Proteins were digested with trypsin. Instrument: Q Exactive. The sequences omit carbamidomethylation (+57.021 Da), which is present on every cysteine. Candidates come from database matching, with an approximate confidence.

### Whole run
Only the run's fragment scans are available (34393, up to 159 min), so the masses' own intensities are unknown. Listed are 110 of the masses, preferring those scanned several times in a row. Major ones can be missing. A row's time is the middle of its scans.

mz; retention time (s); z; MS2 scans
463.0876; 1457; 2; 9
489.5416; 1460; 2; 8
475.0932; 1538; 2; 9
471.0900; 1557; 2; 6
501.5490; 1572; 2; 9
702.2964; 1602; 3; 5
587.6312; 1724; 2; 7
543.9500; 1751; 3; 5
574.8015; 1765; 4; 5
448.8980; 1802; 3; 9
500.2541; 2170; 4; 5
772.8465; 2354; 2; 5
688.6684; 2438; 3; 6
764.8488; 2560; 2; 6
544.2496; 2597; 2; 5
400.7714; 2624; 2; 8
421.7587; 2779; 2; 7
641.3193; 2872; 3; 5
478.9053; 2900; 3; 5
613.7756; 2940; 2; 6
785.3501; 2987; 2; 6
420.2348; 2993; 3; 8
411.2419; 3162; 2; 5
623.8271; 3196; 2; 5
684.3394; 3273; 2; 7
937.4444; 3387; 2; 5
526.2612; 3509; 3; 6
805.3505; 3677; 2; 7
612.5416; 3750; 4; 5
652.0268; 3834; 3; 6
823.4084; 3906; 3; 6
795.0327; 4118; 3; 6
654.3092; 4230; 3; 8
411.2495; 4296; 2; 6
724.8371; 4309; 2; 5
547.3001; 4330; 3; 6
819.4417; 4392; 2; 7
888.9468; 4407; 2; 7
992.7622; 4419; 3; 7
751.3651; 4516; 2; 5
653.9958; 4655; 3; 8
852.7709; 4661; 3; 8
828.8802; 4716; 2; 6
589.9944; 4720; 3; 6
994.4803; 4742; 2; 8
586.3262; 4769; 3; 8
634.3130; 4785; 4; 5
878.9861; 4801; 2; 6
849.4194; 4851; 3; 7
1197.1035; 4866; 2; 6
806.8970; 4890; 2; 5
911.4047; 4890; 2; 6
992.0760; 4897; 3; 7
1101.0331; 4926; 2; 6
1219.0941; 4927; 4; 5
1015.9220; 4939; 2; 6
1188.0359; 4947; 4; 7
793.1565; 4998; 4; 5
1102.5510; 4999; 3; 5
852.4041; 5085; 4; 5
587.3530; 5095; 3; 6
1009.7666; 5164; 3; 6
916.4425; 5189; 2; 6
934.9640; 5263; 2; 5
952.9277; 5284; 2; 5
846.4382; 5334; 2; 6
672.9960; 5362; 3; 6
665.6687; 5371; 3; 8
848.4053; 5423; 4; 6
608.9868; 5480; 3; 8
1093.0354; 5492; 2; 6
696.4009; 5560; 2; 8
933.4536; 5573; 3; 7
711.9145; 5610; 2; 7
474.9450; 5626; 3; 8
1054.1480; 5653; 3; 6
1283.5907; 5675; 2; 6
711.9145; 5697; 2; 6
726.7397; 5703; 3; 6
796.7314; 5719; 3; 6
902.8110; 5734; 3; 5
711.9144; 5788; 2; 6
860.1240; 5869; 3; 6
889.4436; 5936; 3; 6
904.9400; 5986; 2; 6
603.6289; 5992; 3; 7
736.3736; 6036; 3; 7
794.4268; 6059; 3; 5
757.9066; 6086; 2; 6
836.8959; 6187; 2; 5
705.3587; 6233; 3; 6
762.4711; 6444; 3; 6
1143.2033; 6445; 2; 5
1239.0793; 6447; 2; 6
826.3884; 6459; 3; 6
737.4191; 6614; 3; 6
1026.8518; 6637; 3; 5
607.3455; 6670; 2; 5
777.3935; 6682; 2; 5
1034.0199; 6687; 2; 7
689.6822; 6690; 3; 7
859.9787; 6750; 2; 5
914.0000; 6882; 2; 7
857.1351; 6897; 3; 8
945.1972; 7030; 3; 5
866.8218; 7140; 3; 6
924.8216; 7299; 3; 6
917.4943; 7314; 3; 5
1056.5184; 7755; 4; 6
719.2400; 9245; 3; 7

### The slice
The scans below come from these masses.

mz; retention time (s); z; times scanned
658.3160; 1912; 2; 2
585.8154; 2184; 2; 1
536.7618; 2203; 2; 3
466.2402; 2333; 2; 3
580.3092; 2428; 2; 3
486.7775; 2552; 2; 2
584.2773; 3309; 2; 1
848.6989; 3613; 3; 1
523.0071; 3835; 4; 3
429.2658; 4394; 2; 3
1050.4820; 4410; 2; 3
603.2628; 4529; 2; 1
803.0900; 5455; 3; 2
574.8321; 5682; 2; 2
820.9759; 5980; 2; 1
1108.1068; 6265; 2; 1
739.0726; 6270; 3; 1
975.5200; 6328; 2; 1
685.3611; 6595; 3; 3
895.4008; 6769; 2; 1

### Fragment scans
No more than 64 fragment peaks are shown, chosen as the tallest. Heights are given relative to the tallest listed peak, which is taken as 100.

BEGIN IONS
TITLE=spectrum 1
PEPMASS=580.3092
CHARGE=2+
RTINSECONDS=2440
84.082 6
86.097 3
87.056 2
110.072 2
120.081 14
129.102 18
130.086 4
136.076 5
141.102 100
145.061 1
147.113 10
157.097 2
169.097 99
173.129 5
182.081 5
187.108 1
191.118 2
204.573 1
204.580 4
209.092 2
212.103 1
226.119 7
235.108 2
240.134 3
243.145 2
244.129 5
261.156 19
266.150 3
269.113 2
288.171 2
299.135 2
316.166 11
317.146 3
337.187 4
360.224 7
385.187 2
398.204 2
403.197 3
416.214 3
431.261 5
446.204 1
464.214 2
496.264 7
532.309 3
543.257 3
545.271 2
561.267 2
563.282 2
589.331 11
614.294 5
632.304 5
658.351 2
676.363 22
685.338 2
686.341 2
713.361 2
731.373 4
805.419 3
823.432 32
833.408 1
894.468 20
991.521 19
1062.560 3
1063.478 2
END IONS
Ions assigned: imm. K-NH3 84.082; imm. N 87.056; imm. F 120.081; y1-H2O 129.102; y1-NH3 130.086; a2 141.102; int(SG) 145.061; y1 147.113; b2 169.097; int(FS) 235.108; int(APA) 240.134; y2-H2O 243.145; y2-NH3 244.129; y2 261.156; b3 266.150; int(PAF) 316.166; int(SGTA) 317.146; b4 337.187; y3 360.224; int(PAFS) 403.197; y4 431.261; y10(2+) 496.264; y5 532.309; int(PAFSGT) 561.267; y6 589.331; y7-H2O 658.351; y7 676.363; y8-H2O 805.419; y8 823.432; y9 894.468; y10 991.521; y11 1062.560
Likeliest peptide: PAPAFSGTAVNK
Conf.: 99%

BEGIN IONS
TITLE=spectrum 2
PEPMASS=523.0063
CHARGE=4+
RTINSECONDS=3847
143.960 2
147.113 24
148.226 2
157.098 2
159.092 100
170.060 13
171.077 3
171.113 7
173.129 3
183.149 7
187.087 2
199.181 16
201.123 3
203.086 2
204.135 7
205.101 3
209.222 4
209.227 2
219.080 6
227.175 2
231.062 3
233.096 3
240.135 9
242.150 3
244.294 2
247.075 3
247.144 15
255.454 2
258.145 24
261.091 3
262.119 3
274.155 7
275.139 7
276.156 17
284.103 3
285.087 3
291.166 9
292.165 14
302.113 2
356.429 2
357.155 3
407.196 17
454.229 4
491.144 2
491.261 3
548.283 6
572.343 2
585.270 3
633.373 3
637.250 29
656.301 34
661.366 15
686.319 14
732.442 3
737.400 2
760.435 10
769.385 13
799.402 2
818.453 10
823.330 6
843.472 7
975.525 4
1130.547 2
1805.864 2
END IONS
Ions assigned: no ion series assigned
Likeliest peptide: not identified

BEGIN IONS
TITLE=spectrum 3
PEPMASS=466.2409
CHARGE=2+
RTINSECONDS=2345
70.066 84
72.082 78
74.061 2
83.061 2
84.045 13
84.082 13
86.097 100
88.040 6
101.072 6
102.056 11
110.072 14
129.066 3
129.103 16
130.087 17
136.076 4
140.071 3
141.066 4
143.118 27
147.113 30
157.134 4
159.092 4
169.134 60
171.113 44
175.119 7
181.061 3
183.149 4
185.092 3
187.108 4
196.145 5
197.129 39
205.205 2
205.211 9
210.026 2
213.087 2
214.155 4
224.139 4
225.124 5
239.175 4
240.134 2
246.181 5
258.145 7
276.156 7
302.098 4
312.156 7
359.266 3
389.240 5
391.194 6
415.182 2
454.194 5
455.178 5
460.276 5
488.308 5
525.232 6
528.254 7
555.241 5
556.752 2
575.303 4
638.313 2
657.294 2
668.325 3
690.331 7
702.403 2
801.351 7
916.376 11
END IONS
Ions assigned: imm. E-H2O 84.045; imm. K-NH3 84.082; imm. L/I 86.097; imm. D 88.040; a1 101.072; imm. E 102.056; y1-H2O 129.103; y1-NH3 130.087; y1 147.113; a2 214.155; b2-H2O 224.139; b2-NH3 225.124; y2-H2O 258.145; y2 276.156; int(DDA) 302.098; y3 389.240; int(LDDA) 415.182; b4-H2O 454.194; b4-NH3 455.178; y4 460.276; b5-H2O 525.232; y5 575.303; b6-H2O 638.313; y6 690.331
Likeliest peptide: QLDDALEK
Conf.: 99%
Likely also present: VALPVDGSEHSER (3+, m/z 465.90): b2 171.113; y1 175.119; y3 391.194; y4 528.254; y5 657.294; y7 801.351; y8 916.376

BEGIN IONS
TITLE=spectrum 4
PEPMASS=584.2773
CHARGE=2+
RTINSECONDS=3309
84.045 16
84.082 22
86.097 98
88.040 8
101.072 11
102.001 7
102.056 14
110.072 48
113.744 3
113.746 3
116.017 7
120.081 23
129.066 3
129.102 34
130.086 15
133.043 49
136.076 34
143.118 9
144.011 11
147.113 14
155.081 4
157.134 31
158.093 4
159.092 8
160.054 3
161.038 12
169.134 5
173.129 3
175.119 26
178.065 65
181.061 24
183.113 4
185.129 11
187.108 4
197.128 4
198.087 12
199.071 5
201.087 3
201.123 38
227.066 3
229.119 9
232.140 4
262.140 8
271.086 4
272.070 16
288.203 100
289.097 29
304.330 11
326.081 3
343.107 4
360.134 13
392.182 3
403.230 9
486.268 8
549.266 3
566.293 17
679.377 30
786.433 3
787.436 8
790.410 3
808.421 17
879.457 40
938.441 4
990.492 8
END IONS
Ions assigned: imm. E-H2O 84.045; imm. L/I 86.097; imm. D 88.040; imm. Q 101.072; imm. E 102.056; a1 133.043; imm. Y 136.076; y1-NH3 158.093; y1 175.119; int(AE) 201.087; int(DL-CO) 201.123; int(DL) 229.119; b2-H2O 271.086; b2-NH3 272.070; y2 288.203; b2 289.097; b3-NH3 343.107; b3 360.134; int(LYD) 392.182; y3 403.230; y4-NH3 549.266; y4 566.293; y5 679.377; y6-H2O 790.410; y6 808.421; y7 879.457; y8-NH3 990.492
Likeliest peptide: CQAELYDLR
Conf.: 99%

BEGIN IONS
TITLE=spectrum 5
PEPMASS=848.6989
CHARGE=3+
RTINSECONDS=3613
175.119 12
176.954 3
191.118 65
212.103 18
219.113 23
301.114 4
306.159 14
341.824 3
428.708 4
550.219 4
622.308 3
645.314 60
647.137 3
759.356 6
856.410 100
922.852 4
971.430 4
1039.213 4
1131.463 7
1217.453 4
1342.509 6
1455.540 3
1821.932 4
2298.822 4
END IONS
Ions assigned: y1 175.119; a2 191.118; int(PN) 212.103; b2 219.113; int(QGD) 301.114; y2 306.159; y7(2+) 428.708; y5 645.314; y6 759.356; y7 856.410; y8 971.430; y9 1131.463
Likeliest peptide: AFQGDLTHNWNECDPNPNQMR
Conf.: 90%

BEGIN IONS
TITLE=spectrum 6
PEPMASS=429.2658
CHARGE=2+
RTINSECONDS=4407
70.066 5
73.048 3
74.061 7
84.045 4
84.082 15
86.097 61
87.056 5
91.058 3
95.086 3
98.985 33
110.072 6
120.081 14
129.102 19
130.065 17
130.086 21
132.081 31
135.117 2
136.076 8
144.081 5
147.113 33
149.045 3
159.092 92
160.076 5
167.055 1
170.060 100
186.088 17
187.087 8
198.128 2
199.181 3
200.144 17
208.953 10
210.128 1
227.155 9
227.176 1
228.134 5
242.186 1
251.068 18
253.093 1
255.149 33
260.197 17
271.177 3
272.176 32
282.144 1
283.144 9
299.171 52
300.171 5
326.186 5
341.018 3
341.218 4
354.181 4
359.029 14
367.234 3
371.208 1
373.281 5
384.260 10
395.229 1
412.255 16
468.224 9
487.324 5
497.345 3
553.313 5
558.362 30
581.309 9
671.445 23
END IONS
Ions assigned: imm. K-NH3 84.082; imm. L/I 86.097; imm. N 87.056; y1-H2O 129.102; y1-NH3 130.086; y1 147.113; imm. W 159.092; y2-H2O 242.186; y2 260.197; a2 272.176; int(LAN) 299.171; b2 300.171; int(NLI) 341.218; b3 371.208; y3 373.281; int(LANL) 412.255; b4-NH3 468.224; y4 487.324; y5 558.362; b5-NH3 581.309; y6 671.445
Likeliest peptide: WLANLIK
Conf.: 99%

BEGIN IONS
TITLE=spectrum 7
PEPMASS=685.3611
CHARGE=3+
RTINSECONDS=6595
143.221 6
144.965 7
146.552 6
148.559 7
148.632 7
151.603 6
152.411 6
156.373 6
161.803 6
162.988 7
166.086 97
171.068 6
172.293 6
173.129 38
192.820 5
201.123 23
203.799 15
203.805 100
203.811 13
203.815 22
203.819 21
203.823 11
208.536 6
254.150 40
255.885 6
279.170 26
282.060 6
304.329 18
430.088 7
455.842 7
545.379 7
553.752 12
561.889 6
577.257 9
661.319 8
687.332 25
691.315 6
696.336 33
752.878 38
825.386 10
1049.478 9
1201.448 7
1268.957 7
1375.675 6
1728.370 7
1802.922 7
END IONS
Ions assigned: y1 166.086; y2 279.170; b11(2+) 553.752; b14-H2O(2+) 687.332; b14(2+) 696.336; b15(2+) 752.878; b8 825.386; b10 1049.478
Likeliest peptide: GADVNRPDSHGITALLASIF
Conf.: 90%

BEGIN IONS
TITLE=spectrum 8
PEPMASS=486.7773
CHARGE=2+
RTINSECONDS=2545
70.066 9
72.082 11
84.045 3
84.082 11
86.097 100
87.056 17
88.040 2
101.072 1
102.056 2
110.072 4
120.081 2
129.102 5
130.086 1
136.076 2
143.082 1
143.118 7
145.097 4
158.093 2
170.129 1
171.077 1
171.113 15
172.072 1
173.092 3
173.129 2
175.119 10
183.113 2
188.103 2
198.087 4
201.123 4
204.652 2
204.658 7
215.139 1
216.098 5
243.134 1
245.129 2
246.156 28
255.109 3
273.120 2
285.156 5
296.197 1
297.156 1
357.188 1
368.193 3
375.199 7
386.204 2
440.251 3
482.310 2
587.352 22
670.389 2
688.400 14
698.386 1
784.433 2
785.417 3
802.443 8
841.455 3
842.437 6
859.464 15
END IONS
Ions assigned: imm. V 72.082; imm. E-H2O 84.045; imm. L/I 86.097; imm. N 87.056; imm. E 102.056; a2 143.118; y1-NH3 158.093; b2 171.113; int(GN) 172.072; int(TV-CO) 173.129; y1 175.119; int(TV-H2O) 183.113; int(NT-CO) 188.103; int(NT-H2O) 198.087; int(TV) 201.123; int(LE-CO) 215.139; int(NT) 216.098; int(LE) 243.134; y2 246.156; int(GNT-H2O) 255.109; int(GNT) 273.120; b3 285.156; y3-H2O 357.188; b4-H2O 368.193; y3 375.199; b4 386.204; y5 587.352; y6-H2O 670.389; y6 688.400; y7-H2O 784.433; y7-NH3 785.417; y7 802.443; y8-H2O 841.455; y8-NH3 842.437; y8 859.464
Likeliest peptide: LGNTVLEAR
Conf.: 99%

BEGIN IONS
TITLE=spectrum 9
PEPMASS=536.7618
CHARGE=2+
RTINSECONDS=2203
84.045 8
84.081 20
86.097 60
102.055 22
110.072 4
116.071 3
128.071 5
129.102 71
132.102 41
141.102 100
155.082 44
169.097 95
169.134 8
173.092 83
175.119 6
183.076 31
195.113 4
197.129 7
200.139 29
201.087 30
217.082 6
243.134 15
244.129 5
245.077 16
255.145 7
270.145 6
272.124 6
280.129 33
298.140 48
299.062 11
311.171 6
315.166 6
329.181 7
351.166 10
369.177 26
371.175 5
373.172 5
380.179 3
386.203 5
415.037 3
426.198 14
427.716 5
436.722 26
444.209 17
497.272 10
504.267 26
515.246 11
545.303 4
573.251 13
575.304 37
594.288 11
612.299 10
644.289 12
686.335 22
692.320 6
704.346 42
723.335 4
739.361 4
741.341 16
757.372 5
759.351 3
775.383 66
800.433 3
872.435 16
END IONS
Ions assigned: imm. E-H2O 84.045; imm. K-NH3 84.081; imm. L/I 86.097; a1 102.055; y1 132.102; int(AP-CO) 141.102; int(AP) 169.097; a2 173.092; b2-H2O 183.076; int(AK) 200.139; b2 201.087; int(DE-CO) 217.082; y2-H2O 243.134; int(KD) 244.129; int(DE) 245.077; a3 270.145; int(AEA) 272.124; b3-H2O 280.129; b3 298.140; int(EAK-H2O) 311.171; int(AKD) 315.166; int(EAK) 329.181; b4-H2O 351.166; b4 369.177; int(KDE) 373.172; y8-H2O(2+) 427.716; y8(2+) 436.722; int(EAKD) 444.209; int(PAEAK) 497.272; y4 504.267; y5 575.304; int(PAEAKD) 612.299; y6-H2O 686.335; y6 704.346; y7-H2O 757.372; y7 775.383; y8 872.435
Likeliest peptide: EAPAEAKDEL
Conf.: 99%

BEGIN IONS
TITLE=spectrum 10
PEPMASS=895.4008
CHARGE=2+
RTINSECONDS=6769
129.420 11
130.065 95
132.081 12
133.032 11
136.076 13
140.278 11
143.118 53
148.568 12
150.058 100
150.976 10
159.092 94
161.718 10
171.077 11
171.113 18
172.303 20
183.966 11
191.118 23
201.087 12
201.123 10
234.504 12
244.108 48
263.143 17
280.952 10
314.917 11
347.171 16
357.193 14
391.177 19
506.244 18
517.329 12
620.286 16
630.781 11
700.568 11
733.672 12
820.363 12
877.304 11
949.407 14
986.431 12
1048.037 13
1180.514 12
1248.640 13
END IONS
Ions assigned: y1 150.058; imm. W 159.092; a2 191.118; y2 263.143; b3 347.171; int(WGL) 357.193; int(FWG) 391.177; y4 506.244; b5 620.286; b7 820.363; b8 949.407
Likeliest peptide: AFQCLAEESTFWGLM
Conf.: 99%

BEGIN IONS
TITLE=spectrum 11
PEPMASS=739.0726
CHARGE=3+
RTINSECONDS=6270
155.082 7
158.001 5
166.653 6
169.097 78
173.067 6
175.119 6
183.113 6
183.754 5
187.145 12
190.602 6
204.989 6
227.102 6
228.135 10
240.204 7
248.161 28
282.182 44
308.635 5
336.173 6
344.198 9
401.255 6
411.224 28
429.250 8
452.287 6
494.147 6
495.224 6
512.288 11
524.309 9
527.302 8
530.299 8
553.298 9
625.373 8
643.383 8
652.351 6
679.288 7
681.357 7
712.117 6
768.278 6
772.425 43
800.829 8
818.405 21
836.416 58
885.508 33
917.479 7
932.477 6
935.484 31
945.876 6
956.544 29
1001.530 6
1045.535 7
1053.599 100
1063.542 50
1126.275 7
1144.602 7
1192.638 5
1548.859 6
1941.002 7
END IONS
Ions assigned: b2 155.082; int(PA) 169.097; int(EP) 227.102; int(VAG) 228.135; y2 248.161; int(PAL) 282.182; y3 411.224; int(PALF) 429.250; y4 524.309; y9(2+) 527.302; int(PALFT) 530.299; int(PEGVVA) 553.298; int(PALFTI) 643.383; y6 772.425; b9-H2O 818.405; b9 836.416; y7 885.508; b10-H2O 917.479; b10 935.484; y8 956.544; b12-H2O 1045.535; y9 1053.599; b12 1063.542; b13-H2O 1144.602
Likeliest peptide: GPGLEPEGVVAGVPALFTIYTK
Conf.: 99%

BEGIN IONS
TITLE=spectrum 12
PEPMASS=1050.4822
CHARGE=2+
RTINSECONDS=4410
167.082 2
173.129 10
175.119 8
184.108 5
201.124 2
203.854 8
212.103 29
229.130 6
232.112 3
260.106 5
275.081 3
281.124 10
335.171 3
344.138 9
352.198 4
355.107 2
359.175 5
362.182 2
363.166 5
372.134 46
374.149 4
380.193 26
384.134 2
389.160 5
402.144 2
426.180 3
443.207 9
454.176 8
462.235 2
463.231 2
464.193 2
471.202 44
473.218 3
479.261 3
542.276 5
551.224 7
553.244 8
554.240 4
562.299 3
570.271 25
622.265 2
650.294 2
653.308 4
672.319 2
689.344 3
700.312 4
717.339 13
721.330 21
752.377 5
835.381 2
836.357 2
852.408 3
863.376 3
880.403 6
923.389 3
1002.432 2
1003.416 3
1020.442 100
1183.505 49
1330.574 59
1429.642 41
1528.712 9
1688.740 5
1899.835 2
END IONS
Ions assigned: a2 173.129; y1 175.119; int(PN-CO) 184.108; b2 201.124; int(PN) 212.103; int(CV-CO) 232.112; int(CV) 260.106; int(NC) 275.081; int(CVV) 359.175; int(PNC) 372.134; int(NCV) 374.149; y3 464.193; int(PNCV) 471.202; int(NCVV) 473.218; y4 551.224; b5-H2O 554.240; int(PNCVV) 570.271; y5 650.294; b6-H2O 653.308; int(PNCVVF) 717.339; y6 721.330; b7-H2O 752.377; y7 836.357; y8 923.389; y9-H2O 1002.432; y9-NH3 1003.416; y9 1020.442; y10 1183.505; y11 1330.574; y12 1429.642; y13 1528.712; y14 1688.740; y16 1899.835
Likeliest peptide: SIPNCVVFYPSDAVSCER
Conf.: 99%

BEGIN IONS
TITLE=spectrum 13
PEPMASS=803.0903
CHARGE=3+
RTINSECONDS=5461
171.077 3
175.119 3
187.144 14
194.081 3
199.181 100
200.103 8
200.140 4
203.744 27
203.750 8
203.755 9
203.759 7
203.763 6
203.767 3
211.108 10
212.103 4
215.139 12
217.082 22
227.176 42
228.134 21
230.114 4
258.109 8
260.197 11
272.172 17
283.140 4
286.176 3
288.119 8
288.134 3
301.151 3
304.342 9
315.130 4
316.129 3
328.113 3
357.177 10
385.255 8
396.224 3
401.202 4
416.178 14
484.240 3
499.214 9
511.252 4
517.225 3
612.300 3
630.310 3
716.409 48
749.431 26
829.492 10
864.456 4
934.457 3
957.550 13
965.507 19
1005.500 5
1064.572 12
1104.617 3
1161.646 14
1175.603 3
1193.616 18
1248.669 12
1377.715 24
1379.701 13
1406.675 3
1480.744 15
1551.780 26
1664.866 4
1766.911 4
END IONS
Ions assigned: a2 199.181; b2 227.176; y2 260.197; int(AQT-H2O) 283.140; int(TIA) 286.176; int(TDA) 288.119; int(AQT) 301.151; int(DAQ) 315.130; int(LTDA) 401.202; int(TDAQ) 416.178; y10-H2O 1175.603; y10 1193.616; y11 1379.701; y12 1480.744; y13 1551.780; y14 1664.866
Likeliest peptide: LLTDAQTIATWN[Deamidated]VTDFRAELK
Conf.: 80%
Next best: something unlisted (20%)

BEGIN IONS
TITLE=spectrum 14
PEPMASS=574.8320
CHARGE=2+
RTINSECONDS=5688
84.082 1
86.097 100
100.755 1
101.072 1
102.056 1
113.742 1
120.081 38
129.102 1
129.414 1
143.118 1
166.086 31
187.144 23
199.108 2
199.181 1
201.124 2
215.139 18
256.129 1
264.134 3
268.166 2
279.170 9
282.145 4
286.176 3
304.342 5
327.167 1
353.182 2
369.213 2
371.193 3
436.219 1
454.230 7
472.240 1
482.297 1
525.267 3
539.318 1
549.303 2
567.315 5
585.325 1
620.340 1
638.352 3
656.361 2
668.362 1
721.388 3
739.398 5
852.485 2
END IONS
Ions assigned: imm. L/I 86.097; imm. F 120.081; y1 166.086; a2 187.144; int(PT) 199.108; b2 215.139; b3-H2O 268.166; y2 279.170; b3 286.176; int(APTT) 371.193; int(PTTAT) 472.240; b6-H2O 567.315; b6 585.325; b7-H2O 638.352; b7 656.361; b8-H2O 739.398; b9-H2O 852.485
Likeliest peptide: TLAPTTATLLF
Conf.: 99%

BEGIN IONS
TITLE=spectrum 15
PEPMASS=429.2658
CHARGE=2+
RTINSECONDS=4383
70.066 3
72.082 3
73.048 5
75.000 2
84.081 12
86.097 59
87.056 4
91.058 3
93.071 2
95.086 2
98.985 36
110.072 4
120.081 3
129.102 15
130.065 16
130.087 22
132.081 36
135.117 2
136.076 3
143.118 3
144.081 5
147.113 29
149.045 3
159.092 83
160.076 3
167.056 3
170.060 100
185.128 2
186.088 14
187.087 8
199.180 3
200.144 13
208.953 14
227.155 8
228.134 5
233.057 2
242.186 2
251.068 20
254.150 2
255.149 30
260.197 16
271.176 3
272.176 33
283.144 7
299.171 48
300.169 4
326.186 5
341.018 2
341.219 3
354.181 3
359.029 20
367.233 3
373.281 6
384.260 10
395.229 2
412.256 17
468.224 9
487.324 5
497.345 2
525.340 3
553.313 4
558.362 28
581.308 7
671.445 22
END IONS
The same precursor as scan 6 and at about the same time. Recurring here: scan 6's b2, y1, y2, y3, y4, y5 and y6.
Ions assigned: imm. K-NH3 84.081; imm. L/I 86.097; imm. N 87.056; y1-H2O 129.102; y1-NH3 130.087; y1 147.113; imm. W 159.092; y2-H2O 242.186; y2 260.197; a2 272.176; int(LAN) 299.171; b2 300.169; int(NLI) 341.219; y3 373.281; int(LANL) 412.256; b4-NH3 468.224; y4 487.324; y5 558.362; b5-NH3 581.308; y6 671.445
Likeliest peptide: WLANLIK
Conf.: 99%

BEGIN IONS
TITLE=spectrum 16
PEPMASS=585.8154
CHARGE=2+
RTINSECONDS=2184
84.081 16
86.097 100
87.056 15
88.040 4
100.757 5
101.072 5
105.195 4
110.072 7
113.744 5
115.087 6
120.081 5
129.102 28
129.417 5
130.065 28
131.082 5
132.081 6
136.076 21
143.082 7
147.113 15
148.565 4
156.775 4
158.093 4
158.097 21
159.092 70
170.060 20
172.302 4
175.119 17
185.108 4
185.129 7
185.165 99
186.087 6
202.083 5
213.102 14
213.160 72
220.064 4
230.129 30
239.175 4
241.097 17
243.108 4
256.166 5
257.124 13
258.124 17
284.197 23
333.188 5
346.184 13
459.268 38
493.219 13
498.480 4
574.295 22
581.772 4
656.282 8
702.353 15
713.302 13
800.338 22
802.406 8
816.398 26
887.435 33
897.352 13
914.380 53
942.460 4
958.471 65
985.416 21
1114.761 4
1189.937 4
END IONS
Ions assigned: imm. L/I 86.097; imm. N 87.056; imm. D 88.040; imm. Q 101.072; int(AA-CO) 115.087; int(AA) 143.082; y1-NH3 158.093; y1 175.119; int(LA) 185.129; a2 185.165; int(AN) 186.087; b2 213.160; int(NQ) 243.108; int(LAA) 256.166; int(AAN) 257.124; b3 284.197; y3 346.184; y4 459.268; y5 574.295; y6 702.353; y7 816.398; y8 887.435; y9 958.471
Likeliest peptide: VLAANQDLGNR
Conf.: 99%

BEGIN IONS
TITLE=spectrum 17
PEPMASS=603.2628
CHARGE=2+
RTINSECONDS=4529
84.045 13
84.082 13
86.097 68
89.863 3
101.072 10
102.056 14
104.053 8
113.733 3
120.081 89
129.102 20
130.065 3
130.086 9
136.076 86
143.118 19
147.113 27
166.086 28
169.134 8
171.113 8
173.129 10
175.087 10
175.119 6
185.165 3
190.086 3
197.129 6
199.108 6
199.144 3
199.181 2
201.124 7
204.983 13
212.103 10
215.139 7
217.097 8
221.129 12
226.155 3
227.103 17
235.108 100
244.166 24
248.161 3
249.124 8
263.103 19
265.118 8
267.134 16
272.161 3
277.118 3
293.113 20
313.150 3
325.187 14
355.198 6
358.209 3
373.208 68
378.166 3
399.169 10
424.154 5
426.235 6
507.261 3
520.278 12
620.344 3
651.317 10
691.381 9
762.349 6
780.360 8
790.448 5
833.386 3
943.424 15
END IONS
Ions assigned: imm. E-H2O 84.045; imm. K-NH3 84.082; imm. E 102.056; imm. M 104.053; imm. F 120.081; y1-H2O 129.102; y1-NH3 130.086; imm. Y 136.076; y1 147.113; int(PE-CO) 199.108; int(PE) 227.103; a2 235.108; b2 263.103; int(YE-CO) 265.118; int(YE) 293.113; y3-H2O 355.198; y3 373.208; int(YEM) 424.154; y4 520.278; y5 651.317; y6-H2O 762.349; y6 780.360; y7 943.424
Likeliest peptide: DFYEMFPEK
Conf.: 98%

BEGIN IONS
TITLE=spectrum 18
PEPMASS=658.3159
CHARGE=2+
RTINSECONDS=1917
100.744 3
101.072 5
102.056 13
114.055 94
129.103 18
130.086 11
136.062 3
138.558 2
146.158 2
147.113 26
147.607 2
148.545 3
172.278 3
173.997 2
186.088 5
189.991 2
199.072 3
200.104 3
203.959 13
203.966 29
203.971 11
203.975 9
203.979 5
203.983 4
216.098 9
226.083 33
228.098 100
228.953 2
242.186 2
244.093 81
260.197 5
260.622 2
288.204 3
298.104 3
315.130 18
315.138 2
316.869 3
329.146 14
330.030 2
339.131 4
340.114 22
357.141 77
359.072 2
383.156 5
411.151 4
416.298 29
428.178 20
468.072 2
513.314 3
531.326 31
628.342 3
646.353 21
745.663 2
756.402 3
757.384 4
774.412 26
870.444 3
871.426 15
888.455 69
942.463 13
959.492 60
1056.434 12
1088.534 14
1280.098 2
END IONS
Ions assigned: imm. Q 101.072; imm. E 102.056; b1 114.055; y1-H2O 129.103; y1-NH3 130.086; y1 147.113; int(AN) 186.088; a2 200.104; int(NE-CO) 216.098; int(NE-H2O) 226.083; b2 228.098; y2-H2O 242.186; int(NE) 244.093; y2 260.197; int(NEA) 315.130; a3 329.146; b3-H2O 339.131; b3-NH3 340.114; b3 357.141; b4-NH3 411.151; y3 416.298; b4 428.178; y4-H2O 513.314; y4 531.326; y5-H2O 628.342; y5 646.353; y6-H2O 756.402; y6-NH3 757.384; y6 774.412; y7-H2O 870.444; y7-NH3 871.426; y7 888.455; y8-NH3 942.463; y8 959.492; b9 1056.434; y9 1088.534
Likeliest peptide: [Acetyl]-ANEANQDDRLK
Conf.: 99%

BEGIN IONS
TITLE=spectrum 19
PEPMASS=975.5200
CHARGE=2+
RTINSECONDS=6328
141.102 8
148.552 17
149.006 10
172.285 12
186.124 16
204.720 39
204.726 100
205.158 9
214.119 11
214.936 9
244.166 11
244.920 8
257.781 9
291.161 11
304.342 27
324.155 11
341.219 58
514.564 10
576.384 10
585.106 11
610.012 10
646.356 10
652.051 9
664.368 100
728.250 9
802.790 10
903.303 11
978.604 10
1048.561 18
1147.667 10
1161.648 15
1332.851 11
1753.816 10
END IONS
Ions assigned: a2 186.124; b2 214.119; y2 244.166; int(EPP) 324.155; y3 341.219; y6-H2O 646.356; y6 664.368; y10 1048.561; y11 1161.648
Likeliest peptide: NVFDEAILAALEPPEPPK
Conf.: 90%

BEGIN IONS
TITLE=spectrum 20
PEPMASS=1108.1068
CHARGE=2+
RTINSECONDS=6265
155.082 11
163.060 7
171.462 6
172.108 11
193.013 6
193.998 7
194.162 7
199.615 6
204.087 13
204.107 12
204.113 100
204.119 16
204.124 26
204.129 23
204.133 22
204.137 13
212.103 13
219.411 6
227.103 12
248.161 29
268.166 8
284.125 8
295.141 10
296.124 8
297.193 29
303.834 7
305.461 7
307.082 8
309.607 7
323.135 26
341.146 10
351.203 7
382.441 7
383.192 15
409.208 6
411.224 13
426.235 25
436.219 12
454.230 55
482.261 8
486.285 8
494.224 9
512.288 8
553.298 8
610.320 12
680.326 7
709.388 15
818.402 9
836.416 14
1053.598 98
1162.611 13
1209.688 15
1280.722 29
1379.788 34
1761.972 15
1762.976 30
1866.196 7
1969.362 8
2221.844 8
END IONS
Same neutral mass as scan 11, in a different charge state and at about the same time. Shared peaks include that scan's b2, b9, y2, y3 and y9.
Ions assigned: b2 155.082; b3 212.103; y2 248.161; int(PGL) 268.166; int(PEG) 284.125; int(PEGV) 383.192; y3 411.224; a5 426.235; b5-H2O 436.219; b5 454.230; int(PEGVV) 482.261; int(PEGVVA) 553.298; b7 680.326; b9-H2O 818.402; b9 836.416; y9 1053.598; b13 1162.611; y11 1209.688; y12 1280.722; y13 1379.788; y17 1761.972; y17 M+1 1762.976
Likeliest peptide: GPGLEPEGVVAGVPALFTIYTK
Conf.: 90%

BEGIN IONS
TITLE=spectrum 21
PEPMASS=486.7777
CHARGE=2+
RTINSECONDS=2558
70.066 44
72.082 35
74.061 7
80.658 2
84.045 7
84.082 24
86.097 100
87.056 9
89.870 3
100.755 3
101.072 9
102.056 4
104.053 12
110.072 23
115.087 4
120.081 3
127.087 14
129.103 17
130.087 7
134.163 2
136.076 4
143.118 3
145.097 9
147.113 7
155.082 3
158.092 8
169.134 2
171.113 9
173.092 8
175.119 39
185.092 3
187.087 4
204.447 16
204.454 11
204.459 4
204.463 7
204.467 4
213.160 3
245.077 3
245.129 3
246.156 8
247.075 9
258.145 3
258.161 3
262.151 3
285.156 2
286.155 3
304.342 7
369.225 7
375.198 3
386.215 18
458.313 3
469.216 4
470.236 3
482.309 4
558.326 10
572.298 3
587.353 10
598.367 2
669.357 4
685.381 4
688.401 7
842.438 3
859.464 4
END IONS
Same precursor as scan 8 and at about the same time. Recurring here: that scan's b2, b3, y1, y2, y3, y5, y6 and y8.
Ions assigned: imm. V 72.082; imm. T 74.061; imm. E-H2O 84.045; imm. L/I 86.097; imm. N 87.056; imm. E 102.056; a2 143.118; y1-NH3 158.092; b2 171.113; y1 175.119; y2 246.156; b3 285.156; y3 375.198; y5 587.353; y6 688.401; y8-NH3 842.438; y8 859.464
Likeliest peptide: LGNTVLEAR
Conf.: 99%

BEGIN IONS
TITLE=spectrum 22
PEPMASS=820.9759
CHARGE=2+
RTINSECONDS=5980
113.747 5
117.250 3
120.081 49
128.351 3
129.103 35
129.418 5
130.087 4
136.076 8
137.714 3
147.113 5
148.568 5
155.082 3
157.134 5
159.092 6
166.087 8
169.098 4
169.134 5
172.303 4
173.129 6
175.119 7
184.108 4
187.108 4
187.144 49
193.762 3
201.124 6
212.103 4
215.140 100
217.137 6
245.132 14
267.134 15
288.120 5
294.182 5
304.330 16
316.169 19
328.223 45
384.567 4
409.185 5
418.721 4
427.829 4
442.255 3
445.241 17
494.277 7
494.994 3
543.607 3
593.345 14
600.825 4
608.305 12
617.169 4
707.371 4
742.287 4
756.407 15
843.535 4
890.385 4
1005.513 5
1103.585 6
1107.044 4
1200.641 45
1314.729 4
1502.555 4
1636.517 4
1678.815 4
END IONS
Ions assigned: y1-H2O 129.103; y1-NH3 130.087; imm. Y 136.076; y1 147.113; imm. W 159.092; a2 187.144; b2 215.140; b3 328.223; y4 445.241; int(LPPW) 494.277; int(PPWIV) 593.345; y10(2+) 600.825; y5 608.305; y6 707.371; int(PPWIVY) 756.407; y9 1103.585; y10 1200.641
Likeliest peptide: TLILPPWIVYPSNK
Conf.: 99%

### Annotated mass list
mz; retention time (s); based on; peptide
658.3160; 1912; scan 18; [Acetyl]-ANEANQDDRLK
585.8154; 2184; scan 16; VLAANQDLGNR
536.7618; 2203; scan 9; EAPAEAKDEL
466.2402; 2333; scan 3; QLDDALEK
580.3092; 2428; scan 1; PAPAFSGTAVNK
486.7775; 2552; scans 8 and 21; LGNTVLEAR
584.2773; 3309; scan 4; CQAELYDLR
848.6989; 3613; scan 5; AFQGDLTHNWNECDPNPNQMR
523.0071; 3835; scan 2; no label
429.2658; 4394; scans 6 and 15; WLANLIK
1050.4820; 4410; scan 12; SIPNCVVFYPSDAVSCER
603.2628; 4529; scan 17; DFYEMFPEK
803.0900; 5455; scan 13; LLTDAQTIATWN[Deamidated]VTDFRAELK (uncertain)
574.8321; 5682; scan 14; TLAPTTATLLF
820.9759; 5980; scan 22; TLILPPWIVYPSNK
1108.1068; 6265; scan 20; GPGLEPEGVVAGVPALFTIYTK
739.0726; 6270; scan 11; GPGLEPEGVVAGVPALFTIYTK
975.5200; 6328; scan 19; NVFDEAILAALEPPEPPK
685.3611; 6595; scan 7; GADVNRPDSHGITALLASIF
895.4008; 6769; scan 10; AFQCLAEESTFWGLM